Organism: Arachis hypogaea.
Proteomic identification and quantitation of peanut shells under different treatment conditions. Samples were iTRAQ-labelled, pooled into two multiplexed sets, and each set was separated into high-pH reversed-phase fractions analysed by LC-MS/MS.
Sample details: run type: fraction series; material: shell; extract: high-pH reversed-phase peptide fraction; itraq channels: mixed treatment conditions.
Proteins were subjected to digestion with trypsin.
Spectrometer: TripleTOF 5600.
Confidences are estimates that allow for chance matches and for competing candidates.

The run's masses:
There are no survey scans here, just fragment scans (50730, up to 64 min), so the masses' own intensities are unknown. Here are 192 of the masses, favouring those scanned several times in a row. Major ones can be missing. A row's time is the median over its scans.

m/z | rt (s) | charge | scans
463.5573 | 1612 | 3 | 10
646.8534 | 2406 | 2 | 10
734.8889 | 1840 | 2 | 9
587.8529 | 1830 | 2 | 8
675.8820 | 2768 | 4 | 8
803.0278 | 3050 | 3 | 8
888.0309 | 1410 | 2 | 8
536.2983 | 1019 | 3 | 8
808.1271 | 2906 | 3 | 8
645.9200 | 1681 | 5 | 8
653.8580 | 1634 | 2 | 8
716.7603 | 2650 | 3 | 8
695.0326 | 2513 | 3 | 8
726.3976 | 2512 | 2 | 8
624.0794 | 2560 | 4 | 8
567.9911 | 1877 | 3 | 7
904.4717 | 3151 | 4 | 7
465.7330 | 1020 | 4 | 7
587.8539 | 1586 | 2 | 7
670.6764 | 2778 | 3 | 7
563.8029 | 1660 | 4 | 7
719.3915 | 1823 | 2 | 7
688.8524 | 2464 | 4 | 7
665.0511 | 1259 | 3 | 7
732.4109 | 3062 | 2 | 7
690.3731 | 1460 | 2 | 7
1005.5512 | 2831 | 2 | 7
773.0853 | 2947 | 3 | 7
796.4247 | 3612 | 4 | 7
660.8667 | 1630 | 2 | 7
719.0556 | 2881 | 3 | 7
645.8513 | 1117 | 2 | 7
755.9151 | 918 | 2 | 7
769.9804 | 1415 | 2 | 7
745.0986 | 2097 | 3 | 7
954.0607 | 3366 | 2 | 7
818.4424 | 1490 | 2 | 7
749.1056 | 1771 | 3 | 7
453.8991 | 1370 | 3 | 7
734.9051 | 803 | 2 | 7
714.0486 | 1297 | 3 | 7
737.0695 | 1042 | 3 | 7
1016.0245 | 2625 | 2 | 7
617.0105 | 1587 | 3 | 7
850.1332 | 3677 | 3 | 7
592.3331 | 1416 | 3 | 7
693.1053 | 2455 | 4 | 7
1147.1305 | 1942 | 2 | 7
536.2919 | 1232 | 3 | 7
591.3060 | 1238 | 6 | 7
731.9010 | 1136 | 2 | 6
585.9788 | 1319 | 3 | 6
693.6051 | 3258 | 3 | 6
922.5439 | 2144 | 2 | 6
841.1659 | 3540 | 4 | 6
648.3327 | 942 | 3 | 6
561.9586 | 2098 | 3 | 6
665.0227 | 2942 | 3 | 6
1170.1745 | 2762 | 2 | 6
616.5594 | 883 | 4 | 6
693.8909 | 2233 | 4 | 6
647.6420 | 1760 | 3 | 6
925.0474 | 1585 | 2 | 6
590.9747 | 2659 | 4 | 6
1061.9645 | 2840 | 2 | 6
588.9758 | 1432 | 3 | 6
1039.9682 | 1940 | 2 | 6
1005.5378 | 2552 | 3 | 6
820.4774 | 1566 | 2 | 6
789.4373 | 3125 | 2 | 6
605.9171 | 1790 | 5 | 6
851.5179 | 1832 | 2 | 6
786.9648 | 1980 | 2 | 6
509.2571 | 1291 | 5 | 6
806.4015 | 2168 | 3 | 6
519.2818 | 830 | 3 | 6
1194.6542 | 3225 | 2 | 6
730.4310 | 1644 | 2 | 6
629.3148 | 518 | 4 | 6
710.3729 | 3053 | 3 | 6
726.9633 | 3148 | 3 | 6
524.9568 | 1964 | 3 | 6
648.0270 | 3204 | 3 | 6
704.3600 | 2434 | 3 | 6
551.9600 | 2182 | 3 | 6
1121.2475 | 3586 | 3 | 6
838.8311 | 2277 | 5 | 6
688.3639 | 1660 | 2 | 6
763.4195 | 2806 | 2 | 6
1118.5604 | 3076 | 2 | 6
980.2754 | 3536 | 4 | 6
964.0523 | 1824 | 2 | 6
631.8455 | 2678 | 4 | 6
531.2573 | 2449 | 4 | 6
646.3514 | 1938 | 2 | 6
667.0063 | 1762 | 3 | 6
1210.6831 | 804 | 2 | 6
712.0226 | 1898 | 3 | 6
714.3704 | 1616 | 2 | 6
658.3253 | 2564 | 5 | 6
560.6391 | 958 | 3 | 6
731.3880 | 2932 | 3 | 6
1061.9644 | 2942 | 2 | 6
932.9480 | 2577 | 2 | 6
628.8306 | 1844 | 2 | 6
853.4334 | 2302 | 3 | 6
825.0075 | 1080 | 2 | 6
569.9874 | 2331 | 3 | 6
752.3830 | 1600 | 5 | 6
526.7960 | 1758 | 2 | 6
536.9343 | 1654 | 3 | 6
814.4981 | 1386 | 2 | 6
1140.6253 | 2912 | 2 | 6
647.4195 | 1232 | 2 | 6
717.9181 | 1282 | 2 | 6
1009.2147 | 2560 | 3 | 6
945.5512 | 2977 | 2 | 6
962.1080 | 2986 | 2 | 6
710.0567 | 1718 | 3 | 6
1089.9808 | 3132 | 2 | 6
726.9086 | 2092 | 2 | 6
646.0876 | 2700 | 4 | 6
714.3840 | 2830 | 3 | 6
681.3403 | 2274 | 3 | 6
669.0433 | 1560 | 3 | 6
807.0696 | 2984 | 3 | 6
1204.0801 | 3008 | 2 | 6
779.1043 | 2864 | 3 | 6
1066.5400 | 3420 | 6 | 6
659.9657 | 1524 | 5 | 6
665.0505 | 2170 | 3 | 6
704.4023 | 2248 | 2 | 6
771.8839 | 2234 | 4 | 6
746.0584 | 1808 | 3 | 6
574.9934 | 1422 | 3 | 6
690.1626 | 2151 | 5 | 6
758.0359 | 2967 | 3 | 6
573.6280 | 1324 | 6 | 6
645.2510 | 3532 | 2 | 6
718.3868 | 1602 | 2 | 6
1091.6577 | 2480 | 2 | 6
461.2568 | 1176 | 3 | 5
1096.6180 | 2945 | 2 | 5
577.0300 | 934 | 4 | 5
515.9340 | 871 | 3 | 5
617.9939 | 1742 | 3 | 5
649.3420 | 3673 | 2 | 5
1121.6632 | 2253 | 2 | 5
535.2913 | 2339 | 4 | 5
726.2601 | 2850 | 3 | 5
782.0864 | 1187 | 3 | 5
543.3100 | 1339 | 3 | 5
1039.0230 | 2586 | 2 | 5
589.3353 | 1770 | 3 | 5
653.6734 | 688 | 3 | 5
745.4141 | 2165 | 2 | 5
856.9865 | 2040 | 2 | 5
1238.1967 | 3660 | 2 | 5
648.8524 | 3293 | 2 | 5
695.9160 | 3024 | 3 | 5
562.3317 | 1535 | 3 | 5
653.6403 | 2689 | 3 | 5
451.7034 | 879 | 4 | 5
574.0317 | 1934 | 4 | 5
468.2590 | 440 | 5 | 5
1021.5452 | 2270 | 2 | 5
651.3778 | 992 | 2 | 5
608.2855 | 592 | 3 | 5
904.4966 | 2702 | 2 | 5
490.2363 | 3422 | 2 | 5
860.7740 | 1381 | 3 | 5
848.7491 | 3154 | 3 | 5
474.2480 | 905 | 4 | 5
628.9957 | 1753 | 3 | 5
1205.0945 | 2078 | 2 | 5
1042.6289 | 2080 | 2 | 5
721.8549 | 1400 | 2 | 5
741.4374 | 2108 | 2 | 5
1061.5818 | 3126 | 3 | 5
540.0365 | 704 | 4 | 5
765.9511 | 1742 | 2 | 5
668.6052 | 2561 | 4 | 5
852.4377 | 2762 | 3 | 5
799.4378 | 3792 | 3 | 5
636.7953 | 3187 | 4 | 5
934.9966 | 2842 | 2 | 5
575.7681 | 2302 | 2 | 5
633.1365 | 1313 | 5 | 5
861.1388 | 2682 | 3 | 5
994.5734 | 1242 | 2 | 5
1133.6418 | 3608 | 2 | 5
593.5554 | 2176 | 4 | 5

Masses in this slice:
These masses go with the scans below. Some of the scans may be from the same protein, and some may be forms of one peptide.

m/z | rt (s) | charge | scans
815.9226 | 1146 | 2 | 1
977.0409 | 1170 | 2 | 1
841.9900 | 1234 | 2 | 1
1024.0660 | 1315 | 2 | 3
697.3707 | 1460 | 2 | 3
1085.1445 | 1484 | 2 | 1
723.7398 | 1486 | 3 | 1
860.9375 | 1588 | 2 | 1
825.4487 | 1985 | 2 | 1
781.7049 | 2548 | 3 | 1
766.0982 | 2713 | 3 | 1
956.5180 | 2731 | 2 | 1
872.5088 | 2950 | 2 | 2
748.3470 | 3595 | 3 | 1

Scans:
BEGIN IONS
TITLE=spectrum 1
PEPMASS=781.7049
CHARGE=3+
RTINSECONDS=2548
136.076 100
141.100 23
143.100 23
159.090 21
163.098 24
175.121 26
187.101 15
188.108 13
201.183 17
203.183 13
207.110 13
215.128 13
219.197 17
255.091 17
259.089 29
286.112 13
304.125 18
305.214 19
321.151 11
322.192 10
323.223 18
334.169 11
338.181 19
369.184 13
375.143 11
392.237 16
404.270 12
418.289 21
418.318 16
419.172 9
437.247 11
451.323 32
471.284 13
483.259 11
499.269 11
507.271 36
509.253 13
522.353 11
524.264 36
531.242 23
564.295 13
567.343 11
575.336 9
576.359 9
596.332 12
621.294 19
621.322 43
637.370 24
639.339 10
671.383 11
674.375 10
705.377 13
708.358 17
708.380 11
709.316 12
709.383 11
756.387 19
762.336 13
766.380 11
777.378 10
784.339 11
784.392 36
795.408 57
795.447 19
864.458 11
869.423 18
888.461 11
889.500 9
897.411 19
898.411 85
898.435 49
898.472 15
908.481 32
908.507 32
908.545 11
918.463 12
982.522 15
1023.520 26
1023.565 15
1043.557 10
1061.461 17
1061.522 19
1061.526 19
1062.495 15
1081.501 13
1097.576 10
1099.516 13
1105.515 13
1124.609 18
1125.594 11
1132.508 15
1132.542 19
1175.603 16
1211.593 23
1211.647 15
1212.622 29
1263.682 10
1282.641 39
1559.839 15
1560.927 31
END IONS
Fragment matches: 175.121 (y1), 338.181 (y2), 524.264 (y3), 708.380 (y5), 795.408 (y6), 908.507 (y7), 1023.520 (y8), 1211.593 (y10), 1282.641 (y11), 507.271 (b2), 564.295 (b3), 621.322 (b4), 784.392 (b5), 898.411 (b6), 1132.508 (b8), 321.151 (y2-NH3), 766.380 (b5-H2O), 756.387 (a5), 136.076 (immonium Y), 159.090 (immonium W), 305.214 (intact tag)
Plausible peptides:
1. (+304.21)-SDGGYNYASTDLSALWYR [confident, 99%]

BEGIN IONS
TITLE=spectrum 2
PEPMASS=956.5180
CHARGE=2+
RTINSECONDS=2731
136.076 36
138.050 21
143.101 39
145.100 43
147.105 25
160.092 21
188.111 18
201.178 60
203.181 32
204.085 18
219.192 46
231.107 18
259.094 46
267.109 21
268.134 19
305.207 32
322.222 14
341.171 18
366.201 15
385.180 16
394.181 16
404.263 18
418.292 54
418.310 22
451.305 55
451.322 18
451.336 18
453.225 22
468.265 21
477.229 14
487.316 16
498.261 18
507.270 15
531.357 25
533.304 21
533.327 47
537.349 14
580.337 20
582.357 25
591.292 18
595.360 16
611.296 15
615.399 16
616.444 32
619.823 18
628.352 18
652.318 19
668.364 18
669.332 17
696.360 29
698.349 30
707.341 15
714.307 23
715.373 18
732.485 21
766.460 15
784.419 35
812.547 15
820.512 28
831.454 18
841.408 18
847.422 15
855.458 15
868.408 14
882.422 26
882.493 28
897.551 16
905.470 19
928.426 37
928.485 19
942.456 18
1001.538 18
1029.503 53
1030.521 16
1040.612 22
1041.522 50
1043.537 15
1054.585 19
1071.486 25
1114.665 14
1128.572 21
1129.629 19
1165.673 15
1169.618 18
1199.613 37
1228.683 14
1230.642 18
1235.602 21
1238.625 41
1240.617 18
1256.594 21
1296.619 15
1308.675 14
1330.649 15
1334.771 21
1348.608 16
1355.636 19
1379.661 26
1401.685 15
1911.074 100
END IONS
Fragment matches: 451.322 (y1), 582.357 (y2), 784.419 (y4), 1379.661 (y9), 418.292 (b1), 533.327 (b2), 1029.503 (b6), 1128.572 (b7), 1199.613 (b8), 1330.649 (b9), 696.360 (y3-NH3), 507.270 (y6-NH3++), 136.076 (immonium Y), 305.207 (intact tag)
Plausible peptides:
1. (+304.21)-IDYGEFVAMMK(+304.21) [fairly confident, 90%]

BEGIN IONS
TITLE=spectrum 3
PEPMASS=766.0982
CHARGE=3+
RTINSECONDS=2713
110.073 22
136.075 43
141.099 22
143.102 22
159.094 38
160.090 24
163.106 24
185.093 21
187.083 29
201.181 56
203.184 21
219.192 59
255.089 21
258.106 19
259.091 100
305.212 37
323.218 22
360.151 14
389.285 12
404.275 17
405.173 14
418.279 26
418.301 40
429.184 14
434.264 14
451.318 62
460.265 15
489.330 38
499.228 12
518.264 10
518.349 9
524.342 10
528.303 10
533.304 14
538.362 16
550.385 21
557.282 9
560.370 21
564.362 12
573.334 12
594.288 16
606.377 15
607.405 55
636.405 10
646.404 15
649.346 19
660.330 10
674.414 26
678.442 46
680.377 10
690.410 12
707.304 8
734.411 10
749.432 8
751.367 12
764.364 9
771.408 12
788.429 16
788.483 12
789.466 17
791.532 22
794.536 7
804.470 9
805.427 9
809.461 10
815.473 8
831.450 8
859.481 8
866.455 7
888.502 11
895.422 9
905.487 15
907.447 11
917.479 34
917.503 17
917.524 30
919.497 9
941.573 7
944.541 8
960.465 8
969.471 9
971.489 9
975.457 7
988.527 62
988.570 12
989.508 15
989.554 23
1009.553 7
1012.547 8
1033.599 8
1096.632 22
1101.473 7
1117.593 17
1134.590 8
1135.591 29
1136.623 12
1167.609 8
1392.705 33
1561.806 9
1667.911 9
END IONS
Fragment matches: 451.318 (y1), 550.385 (y2), 607.405 (y3), 678.442 (y4), 791.532 (y5), 690.410 (y10++), 418.301 (b1), 489.330 (b2), 560.370 (b3), 674.414 (b4), 917.503 (b6), 988.527 (b7), 1135.591 (b8), 1392.705 (b10), 1117.593 (b8-H2O), 405.173 (FQE internal), 518.264 (FQEI internal), 305.212 (intact tag)
Plausible peptides:
1. (+304.21)-LAANNEAFQEIIAGVK(+304.21) [confident, 99%]

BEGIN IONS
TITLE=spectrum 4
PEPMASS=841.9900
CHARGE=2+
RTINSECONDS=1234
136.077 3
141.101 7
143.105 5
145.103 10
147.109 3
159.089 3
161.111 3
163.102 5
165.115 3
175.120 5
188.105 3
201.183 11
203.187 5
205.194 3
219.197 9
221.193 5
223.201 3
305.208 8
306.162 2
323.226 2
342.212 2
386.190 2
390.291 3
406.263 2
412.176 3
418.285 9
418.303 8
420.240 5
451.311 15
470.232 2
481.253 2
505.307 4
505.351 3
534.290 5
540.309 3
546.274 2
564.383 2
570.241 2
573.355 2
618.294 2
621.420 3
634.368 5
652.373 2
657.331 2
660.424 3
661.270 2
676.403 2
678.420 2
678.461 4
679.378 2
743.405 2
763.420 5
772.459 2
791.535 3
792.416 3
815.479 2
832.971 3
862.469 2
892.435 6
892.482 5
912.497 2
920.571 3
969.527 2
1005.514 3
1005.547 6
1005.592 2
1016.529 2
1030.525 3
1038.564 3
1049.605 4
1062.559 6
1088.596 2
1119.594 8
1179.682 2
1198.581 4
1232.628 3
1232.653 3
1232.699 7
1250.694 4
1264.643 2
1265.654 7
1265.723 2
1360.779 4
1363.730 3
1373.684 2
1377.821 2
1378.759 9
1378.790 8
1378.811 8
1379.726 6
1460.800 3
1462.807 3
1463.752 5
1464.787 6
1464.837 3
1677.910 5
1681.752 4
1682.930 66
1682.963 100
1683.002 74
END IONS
Fragment matches: 451.311 (y1), 621.420 (y3), 791.535 (y5), 920.571 (y6), 1049.605 (y7), 418.303 (b1), 634.368 (b3), 763.420 (b4), 1005.547 (b6), 1062.559 (b7), 1119.594 (b8), 1232.653 (b9), 832.971 (prec-H2O++)
Plausible peptides:
1. (+304.21)-LSEEEIGGLK(+304.21) [fairly confident, 90%]

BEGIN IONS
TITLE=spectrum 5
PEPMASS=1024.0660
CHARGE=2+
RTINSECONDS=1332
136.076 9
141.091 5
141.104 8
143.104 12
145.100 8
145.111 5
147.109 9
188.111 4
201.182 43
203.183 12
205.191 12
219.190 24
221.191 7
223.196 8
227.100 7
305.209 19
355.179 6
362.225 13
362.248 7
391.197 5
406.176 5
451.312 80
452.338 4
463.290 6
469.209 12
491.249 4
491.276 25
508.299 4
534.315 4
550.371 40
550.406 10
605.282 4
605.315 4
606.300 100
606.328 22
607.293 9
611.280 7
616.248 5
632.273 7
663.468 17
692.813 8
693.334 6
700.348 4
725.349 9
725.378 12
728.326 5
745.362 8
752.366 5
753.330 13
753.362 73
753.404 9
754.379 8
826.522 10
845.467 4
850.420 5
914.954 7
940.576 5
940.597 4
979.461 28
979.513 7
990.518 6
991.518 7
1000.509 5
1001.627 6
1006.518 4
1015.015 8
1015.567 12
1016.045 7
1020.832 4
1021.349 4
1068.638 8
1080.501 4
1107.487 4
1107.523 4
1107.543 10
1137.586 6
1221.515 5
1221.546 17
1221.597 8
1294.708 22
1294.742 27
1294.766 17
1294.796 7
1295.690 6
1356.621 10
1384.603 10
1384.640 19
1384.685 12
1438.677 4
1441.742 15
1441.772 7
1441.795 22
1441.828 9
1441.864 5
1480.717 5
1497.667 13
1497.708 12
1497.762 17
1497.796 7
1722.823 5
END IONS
Fragment matches: 451.312 (y1), 663.468 (y3), 826.522 (y4), 940.576 (y5), 1068.638 (y6), 1294.742 (y8), 1441.795 (y9), 491.276 (b2), 606.300 (b3), 753.362 (b4), 850.420 (b5), 979.461 (b6), 1107.523 (b7), 1221.546 (b8), 1384.640 (b9), 1497.708 (b10), 1480.717 (b10-NH3), 463.290 (a2), 725.378 (a4), 391.197 (NYI internal), 136.076 (immonium Y), 305.209 (intact tag)
Plausible peptides:
1. (+304.21)-GEDFPEQNYIVK(+304.21) [confident, 99%]

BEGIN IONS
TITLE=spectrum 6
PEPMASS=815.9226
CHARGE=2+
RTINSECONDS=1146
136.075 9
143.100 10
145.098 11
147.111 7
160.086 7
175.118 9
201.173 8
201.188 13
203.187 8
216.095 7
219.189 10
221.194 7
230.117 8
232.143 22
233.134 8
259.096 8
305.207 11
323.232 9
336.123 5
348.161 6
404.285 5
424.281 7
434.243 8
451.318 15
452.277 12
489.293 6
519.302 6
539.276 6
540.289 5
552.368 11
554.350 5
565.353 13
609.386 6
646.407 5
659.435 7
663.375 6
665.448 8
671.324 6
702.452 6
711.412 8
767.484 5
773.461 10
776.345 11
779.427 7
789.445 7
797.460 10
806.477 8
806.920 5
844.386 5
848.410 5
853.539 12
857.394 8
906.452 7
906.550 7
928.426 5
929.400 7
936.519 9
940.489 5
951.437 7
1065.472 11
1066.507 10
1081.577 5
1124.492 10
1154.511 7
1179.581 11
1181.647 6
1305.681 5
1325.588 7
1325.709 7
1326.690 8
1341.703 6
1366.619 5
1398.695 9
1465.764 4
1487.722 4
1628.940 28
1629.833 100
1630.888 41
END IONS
Fragment matches: 175.118 (y1), 232.143 (y2), 857.394 (y7), 928.426 (y8), 1065.472 (y9), 452.277 (b1), 773.461 (b4), 936.519 (b5), 1398.695 (b9), 424.281 (a1), 806.920 (prec-NH3++), 1629.833 (prec), 136.075 (immonium Y)
Plausible peptides:
1. (+304.21)-FLHAYPSYDGR with an M+1 precursor [confident, 99%]

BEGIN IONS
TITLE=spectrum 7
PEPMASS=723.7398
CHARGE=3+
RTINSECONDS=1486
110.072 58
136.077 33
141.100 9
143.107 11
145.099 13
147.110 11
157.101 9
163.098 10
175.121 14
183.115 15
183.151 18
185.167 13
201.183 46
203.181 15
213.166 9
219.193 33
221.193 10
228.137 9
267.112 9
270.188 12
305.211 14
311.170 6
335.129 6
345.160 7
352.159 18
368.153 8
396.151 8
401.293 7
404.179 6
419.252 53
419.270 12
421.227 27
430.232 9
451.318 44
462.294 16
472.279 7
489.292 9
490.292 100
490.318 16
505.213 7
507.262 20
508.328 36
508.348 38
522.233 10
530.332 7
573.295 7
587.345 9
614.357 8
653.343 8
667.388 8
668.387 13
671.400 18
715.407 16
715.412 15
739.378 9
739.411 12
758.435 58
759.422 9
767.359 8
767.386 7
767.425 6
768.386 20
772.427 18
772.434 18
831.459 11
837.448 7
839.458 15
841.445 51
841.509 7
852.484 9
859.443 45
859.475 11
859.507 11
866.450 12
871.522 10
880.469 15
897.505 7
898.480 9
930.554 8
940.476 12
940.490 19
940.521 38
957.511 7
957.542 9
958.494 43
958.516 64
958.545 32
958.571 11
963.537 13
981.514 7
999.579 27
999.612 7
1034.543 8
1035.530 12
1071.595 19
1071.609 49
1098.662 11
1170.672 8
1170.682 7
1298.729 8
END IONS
Fragment matches: 451.318 (y1), 508.348 (y2), 671.400 (y3), 758.435 (y4), 871.522 (y5), 999.579 (y7), 1098.662 (y8), 419.252 (b1), 490.292 (b2), 587.345 (b3), 715.407 (b4), 772.427 (b5), 859.443 (b6), 958.516 (b7), 1071.609 (b8), 1170.682 (b9), 1298.729 (b11), 472.279 (b2-H2O), 841.445 (b6-H2O), 940.521 (b7-H2O), 462.294 (a2), 831.459 (a6), 136.077 (immonium Y), 305.211 (intact tag)
Plausible peptides:
1. (+304.21)-NAPQGSVLVGAISYGK(+304.21) [confident, 99%]

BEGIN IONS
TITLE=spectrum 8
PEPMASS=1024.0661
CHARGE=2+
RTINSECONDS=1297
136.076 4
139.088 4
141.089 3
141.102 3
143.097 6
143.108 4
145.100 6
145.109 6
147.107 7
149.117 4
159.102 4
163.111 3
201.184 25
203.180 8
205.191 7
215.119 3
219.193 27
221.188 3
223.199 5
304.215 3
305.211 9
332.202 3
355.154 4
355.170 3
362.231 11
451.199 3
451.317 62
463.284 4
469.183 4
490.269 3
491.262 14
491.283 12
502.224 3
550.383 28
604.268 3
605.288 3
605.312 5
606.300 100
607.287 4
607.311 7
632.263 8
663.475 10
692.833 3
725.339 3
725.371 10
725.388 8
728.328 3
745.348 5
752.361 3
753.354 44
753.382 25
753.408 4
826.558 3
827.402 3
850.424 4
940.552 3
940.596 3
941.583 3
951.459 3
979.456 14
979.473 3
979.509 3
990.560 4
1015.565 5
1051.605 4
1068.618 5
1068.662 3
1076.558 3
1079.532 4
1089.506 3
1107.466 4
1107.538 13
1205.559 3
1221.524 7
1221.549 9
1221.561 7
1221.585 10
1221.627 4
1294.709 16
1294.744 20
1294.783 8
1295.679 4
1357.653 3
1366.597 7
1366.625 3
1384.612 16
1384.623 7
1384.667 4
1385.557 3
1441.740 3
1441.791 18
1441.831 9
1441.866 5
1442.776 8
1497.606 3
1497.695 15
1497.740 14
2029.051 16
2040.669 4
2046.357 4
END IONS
The same precursor as scan 5. Shared peaks include that scan's b8, b9, b10, y1, y3, y6, y8 and y9.
Fragment matches: 451.317 (y1), 550.383 (y2), 663.475 (y3), 1068.618 (y6), 1294.744 (y8), 1441.791 (y9), 362.231 (b1), 491.283 (b2), 606.300 (b3), 753.382 (b4), 850.424 (b5), 979.473 (b6), 1107.538 (b7), 1221.561 (b8), 1384.623 (b9), 1497.695 (b10), 1051.605 (y6-NH3), 1089.506 (b7-H2O), 1366.625 (b9-H2O), 463.284 (a2), 725.371 (a4), 1079.532 (a7), 502.224 (FPEQ internal), 632.263 (PEQNY internal), 745.348 (PEQNYI internal), 136.076 (immonium Y), 305.211 (intact tag)
Plausible peptides:
1. (+304.21)-GEDFPEQNYIVK(+304.21) [confident, 99%]

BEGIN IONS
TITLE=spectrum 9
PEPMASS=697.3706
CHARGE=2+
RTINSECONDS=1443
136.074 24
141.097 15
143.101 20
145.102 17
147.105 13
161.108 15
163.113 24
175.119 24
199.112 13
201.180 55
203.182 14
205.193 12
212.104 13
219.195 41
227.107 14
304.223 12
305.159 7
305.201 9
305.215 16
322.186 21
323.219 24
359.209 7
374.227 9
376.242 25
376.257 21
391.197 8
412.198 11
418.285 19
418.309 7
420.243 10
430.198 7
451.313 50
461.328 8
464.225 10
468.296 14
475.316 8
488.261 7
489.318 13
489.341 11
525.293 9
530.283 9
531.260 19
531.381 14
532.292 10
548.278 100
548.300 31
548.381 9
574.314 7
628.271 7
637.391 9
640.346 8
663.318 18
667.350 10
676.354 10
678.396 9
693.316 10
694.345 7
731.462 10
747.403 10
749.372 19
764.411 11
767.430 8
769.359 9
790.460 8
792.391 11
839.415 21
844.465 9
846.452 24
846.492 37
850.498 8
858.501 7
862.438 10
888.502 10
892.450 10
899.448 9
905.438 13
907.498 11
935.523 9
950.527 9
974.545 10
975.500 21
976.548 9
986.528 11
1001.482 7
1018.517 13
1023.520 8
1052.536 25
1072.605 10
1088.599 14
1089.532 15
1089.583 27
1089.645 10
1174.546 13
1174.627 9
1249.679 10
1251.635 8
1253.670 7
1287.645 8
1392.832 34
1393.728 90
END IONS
Fragment matches: 175.119 (y1), 322.186 (y2), 548.278 (y4), 663.318 (y5), 905.438 (y7), 1018.517 (y8), 376.257 (b1), 489.341 (b2), 731.462 (b4), 846.492 (b5), 305.159 (y2-NH3), 531.260 (y4-NH3), 1001.482 (y8-NH3), 305.215 (intact tag)
Plausible peptides:
1. (+304.21)-ALLEDPEFR [confident, 99%]

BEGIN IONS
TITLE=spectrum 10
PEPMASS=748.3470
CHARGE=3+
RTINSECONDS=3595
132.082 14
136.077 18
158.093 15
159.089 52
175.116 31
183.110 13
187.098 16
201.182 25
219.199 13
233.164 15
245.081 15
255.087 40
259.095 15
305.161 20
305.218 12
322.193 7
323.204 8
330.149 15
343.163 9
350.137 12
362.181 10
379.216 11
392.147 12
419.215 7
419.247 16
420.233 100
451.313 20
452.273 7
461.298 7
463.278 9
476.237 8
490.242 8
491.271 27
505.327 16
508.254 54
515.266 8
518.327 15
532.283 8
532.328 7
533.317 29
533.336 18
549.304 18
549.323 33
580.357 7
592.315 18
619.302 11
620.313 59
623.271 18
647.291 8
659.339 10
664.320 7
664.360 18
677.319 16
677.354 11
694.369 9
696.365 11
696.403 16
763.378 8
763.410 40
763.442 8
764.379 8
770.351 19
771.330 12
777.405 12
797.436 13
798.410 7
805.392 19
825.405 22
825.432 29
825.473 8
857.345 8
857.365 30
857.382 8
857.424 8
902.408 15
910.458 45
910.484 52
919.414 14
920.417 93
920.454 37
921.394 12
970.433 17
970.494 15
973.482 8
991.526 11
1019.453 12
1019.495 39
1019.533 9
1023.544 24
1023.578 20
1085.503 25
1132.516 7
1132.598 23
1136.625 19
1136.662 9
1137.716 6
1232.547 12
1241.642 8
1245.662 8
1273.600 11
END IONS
Fragment matches: 175.116 (y1), 379.216 (y3), 508.254 (y4), 623.271 (y5), 770.351 (y6), 857.382 (y7), 1085.503 (y9), 1232.547 (y10), 420.233 (b1), 533.317 (b2), 825.432 (b4), 1273.600 (b7), 158.093 (y1-NH3), 362.181 (y3-NH3), 490.242 (y4-H2O), 505.327 (a2), 797.436 (a4), 350.137 (SFD internal), 392.147 (FDE internal), 136.077 (immonium Y), 159.089 (immonium W)
Plausible peptides:
1. (+304.21)-DIYEWFDISFDEFGR [confident, 99%]

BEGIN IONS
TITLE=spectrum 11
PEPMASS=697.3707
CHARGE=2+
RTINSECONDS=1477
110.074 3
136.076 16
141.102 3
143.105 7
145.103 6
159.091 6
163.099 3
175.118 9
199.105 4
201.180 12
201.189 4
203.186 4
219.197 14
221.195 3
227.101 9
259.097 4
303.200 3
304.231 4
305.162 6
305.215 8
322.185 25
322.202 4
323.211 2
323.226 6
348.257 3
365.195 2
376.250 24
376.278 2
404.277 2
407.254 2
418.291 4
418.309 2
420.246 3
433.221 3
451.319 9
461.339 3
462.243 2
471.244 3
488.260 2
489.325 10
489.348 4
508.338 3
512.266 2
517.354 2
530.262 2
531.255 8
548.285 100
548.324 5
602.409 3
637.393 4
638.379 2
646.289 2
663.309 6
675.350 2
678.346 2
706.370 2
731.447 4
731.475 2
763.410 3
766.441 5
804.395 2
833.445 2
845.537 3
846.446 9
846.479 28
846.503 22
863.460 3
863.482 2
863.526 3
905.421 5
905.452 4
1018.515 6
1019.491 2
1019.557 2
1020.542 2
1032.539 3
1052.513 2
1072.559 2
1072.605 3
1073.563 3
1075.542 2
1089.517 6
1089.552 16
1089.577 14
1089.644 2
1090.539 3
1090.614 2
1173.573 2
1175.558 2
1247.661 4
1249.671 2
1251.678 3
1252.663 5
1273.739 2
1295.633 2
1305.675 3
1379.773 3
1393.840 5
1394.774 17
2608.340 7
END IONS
Same precursor as scan 9. The peaks in common include scan 9's b4, b5, y1, y2, y4, y5, y7 and y8.
Fragment matches: 175.118 (y1), 322.185 (y2), 548.285 (y4), 663.309 (y5), 905.421 (y7), 1018.515 (y8), 376.250 (b1), 489.325 (b2), 602.409 (b3), 731.447 (b4), 846.479 (b5), 1072.559 (b7), 305.162 (y2-NH3), 433.221 (y3-H2O), 530.262 (y4-H2O), 531.255 (y4-NH3), 646.289 (y5-NH3), 348.257 (a1), 461.339 (a2), 199.105 (PE-CO internal), 227.101 (PE internal), 471.244 (LLED internal)
Plausible peptides:
1. (+304.21)-ALLEDPEFR [confident, 99%]

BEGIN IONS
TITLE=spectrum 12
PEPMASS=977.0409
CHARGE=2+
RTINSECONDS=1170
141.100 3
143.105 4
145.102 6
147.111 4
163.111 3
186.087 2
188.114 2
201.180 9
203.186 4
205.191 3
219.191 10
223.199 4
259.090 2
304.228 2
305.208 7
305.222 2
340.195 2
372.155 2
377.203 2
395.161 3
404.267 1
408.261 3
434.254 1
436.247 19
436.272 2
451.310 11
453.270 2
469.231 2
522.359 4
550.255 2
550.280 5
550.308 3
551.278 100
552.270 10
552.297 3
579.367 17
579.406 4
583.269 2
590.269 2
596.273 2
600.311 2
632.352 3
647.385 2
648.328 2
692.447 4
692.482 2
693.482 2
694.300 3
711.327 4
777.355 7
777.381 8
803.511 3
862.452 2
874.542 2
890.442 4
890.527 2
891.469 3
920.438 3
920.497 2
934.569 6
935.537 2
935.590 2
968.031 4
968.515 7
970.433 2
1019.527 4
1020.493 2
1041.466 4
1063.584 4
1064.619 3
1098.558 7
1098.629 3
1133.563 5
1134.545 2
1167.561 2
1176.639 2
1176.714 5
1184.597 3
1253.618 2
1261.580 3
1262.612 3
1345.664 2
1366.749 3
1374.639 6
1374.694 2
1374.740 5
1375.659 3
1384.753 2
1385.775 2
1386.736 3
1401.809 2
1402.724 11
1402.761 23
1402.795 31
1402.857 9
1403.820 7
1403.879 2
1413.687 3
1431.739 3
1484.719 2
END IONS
Fragment matches: 451.310 (y1), 522.359 (y2), 579.367 (y3), 692.447 (y4), 934.569 (y6), 1063.584 (y7), 1402.795 (y10), 436.247 (b1), 551.278 (b2), 648.328 (b3), 777.381 (b4), 890.442 (b5), 1133.563 (b7), 1261.580 (b8), 1374.694 (b9), 1384.753 (y10-H2O), 1385.775 (y10-NH3), 1413.687 (b10-H2O), 1484.719 (b11-H2O), 408.261 (a1), 862.452 (a5), 968.031 (prec-H2O++), 968.515 (prec-NH3++), 583.269 (PELEN internal), 711.327 (PELENQ internal), 305.208 (intact tag)
Plausible peptides:
1. (+304.21)-MDPELENQIGAK(+304.21) [confident, 99%]

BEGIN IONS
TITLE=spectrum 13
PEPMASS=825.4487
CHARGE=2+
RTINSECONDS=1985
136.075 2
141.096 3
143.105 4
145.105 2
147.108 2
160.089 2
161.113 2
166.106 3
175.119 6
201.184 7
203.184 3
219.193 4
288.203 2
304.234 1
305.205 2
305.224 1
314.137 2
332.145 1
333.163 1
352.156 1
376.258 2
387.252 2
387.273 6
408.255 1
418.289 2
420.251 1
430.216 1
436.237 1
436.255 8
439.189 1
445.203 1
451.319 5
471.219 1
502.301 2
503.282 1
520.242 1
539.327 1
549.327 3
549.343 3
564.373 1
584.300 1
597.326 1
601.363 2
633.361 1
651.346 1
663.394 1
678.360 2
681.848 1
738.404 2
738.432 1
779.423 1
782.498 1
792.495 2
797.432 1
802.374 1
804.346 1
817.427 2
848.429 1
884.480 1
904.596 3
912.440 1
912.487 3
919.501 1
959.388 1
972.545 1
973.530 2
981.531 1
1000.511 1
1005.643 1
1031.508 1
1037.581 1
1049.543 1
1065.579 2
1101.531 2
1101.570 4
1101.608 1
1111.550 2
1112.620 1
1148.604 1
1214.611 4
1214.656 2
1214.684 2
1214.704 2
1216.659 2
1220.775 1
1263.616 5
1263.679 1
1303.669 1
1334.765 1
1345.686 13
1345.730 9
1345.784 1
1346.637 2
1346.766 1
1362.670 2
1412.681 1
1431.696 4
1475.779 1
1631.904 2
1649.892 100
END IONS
Fragment matches: 175.119 (y1), 288.203 (y2), 387.273 (y3), 502.301 (y4), 601.363 (y5), 738.432 (y6), 972.545 (y8), 1101.570 (y9), 1214.656 (y10), 436.255 (b1), 549.343 (b2), 912.487 (b5), 1049.543 (b6), 1148.604 (b7), 1263.616 (b8), 681.848 (b9++), 1475.779 (b10), 738.404 (b10++), 408.255 (a1)
Plausible peptides:
1. (+304.21)-MLEFSHVDVLR [confident, 99%]

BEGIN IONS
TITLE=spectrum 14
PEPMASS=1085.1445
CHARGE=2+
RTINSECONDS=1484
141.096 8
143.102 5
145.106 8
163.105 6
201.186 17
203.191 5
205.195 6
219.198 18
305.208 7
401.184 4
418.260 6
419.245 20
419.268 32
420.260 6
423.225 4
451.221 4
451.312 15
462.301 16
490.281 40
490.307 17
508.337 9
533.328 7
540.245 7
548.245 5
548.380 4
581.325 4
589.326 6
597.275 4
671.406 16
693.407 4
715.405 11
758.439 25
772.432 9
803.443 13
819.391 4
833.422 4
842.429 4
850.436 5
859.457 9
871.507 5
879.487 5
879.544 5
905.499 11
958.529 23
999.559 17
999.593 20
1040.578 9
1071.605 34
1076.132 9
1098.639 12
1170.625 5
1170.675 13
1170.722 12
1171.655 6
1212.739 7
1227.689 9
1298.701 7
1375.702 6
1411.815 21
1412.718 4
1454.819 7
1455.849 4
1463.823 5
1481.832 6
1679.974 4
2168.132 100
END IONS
The same neutral mass as scan 7, in a different charge state and at about the same time. Shared peaks include that scan's b9, y1, y2, y3, y4, y5, y7 and y8.
Fragment matches: 451.312 (y1), 508.337 (y2), 671.406 (y3), 758.439 (y4), 871.507 (y5), 999.593 (y7), 1098.639 (y8), 1679.974 (y14), 715.405 (b4), 772.432 (b5), 859.457 (b6), 958.529 (b7), 1071.605 (b8), 1170.675 (b9), 1227.689 (b10), 1411.815 (b12), 842.429 (b6-NH3), 1481.832 (b13-NH3), 462.301 (a2), 1076.132 (prec-H2O++)
Plausible peptides:
1. (+304.21)-NAPQGSVLVGAISYGK(+304.21) [confident, 99%]

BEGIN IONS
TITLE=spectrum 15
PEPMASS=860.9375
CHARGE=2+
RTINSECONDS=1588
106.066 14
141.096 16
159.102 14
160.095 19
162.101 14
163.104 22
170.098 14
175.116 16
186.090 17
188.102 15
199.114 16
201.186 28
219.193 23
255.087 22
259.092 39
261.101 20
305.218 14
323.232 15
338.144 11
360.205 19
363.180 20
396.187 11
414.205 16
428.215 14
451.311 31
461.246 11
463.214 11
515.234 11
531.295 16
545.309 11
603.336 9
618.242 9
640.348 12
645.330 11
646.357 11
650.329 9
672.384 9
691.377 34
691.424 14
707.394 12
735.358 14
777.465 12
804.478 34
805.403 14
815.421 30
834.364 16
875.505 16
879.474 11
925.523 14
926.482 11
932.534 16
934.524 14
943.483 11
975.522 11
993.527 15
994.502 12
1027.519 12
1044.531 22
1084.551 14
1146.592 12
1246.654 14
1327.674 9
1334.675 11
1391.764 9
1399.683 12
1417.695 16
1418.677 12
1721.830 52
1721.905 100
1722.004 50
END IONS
Fragment matches: none made
Plausible peptides: no peptide assigned

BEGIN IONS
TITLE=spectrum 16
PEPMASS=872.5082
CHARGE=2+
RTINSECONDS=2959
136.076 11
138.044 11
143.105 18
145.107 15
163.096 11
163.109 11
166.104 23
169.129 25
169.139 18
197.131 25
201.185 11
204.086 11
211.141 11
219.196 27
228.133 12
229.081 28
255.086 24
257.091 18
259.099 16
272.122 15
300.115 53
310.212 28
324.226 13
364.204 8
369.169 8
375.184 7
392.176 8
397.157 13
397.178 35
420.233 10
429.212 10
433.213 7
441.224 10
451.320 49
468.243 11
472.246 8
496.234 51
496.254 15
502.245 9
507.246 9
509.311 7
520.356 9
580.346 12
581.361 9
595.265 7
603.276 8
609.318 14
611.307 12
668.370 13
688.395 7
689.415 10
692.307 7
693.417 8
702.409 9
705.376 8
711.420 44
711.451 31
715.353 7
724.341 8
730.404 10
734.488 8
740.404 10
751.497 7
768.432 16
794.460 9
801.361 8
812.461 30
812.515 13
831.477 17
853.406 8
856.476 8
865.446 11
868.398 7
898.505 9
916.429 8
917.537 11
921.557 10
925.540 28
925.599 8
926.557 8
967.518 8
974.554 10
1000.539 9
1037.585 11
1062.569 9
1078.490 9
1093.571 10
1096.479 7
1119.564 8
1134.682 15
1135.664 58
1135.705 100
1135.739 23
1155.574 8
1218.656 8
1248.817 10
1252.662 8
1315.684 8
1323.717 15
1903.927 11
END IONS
Fragment matches: 451.320 (y1), 1135.705 (y7), 229.081 (b2), 300.115 (b3), 397.178 (b4), 496.234 (b5), 609.318 (b6), 693.417 (y3-H2O), 794.460 (y4-H2O), 272.122 (a3), 468.243 (a5), 310.212 (PVI internal), 324.226 (IPL internal), 136.076 (immonium Y)
Plausible peptides:
1. (+42.01)-GEAPVIPLLTPYK(+304.21) [confident, 99%]

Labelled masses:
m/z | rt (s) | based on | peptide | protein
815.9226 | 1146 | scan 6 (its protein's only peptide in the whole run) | (+304.21)-FLHAYPSYDGR with an M+1 precursor | Tripeptidyl-peptidase 2 (A0A445BG52) (rests on one peptide)
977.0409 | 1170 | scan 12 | (+304.21)-MDPELENQIGAK(+304.21) | Formate dehydrogenase, mitochondrial (A0A444Z225)
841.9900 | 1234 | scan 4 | (+304.21)-LSEEEIGGLK(+304.21) | non-specific serine/threonine protein kinase (A0A444XT22)
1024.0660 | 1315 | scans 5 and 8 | (+304.21)-GEDFPEQNYIVK(+304.21) | Formate dehydrogenase, mitochondrial (A0A444Z225)
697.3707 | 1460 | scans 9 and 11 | (+304.21)-ALLEDPEFR | L-ascorbate peroxidase (A0A445A8F3)
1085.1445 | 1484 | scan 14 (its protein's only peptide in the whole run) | (+304.21)-NAPQGSVLVGAISYGK(+304.21) | Tripeptidyl-peptidase 2 (A0A445BG52) (rests on one peptide)
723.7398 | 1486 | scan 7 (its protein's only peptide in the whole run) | (+304.21)-NAPQGSVLVGAISYGK(+304.21) | Tripeptidyl-peptidase 2 (A0A445BG52) (rests on one peptide)
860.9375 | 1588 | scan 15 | unassigned | -
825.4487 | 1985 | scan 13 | (+304.21)-MLEFSHVDVLR | arginine--tRNA ligase (A0A444YC37)
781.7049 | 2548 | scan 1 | (+304.21)-SDGGYNYASTDLSALWYR | arginine--tRNA ligase (A0A444YC37)
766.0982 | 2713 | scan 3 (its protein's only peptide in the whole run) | (+304.21)-LAANNEAFQEIIAGVK(+304.21) | NAB domain-containing protein (A0A445DUA0) (rests on one peptide)
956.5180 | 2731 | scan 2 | (+304.21)-IDYGEFVAMMK(+304.21) | non-specific serine/threonine protein kinase (A0A444XT22)
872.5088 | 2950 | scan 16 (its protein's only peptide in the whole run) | (+42.01)-GEAPVIPLLTPYK(+304.21) | NADH:flavin oxidoreductase/NADH oxidase N-terminal domain-containing protein (A0A445CWS4) (rests on one peptide)
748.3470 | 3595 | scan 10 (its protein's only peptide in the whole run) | (+304.21)-DIYEWFDISFDEFGR | methionine--tRNA ligase (A0A445E2D4) (rests on one peptide)

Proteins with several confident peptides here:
- Scans 1 and 13: 2 peptides of arginine--tRNA ligase (Ahy_B07g087421, A0A444YC37). These scans cover residues 218-228 and 373-390 of its 648 residues.
- Scans 2 and 4: 2 peptides of non-specific serine/threonine protein kinase (Ahy_B09g099165, A0A444XT22). These scans cover residues 395-404 and 524-534 of its 562 residues.
- Scans 5, 8 and 12: 2 peptides of Formate dehydrogenase, mitochondrial (Ahy_A05g022553, A0A444Z225). These scans cover residues 230-241 and 363-374 of its 383 residues.
- Scans 6, 7 and 14: 2 peptides of Tripeptidyl-peptidase 2 (Ahy_A09g042494, A0A445BG52). These scans cover residues 126-136 and 1087-1102 of its 1391 residues.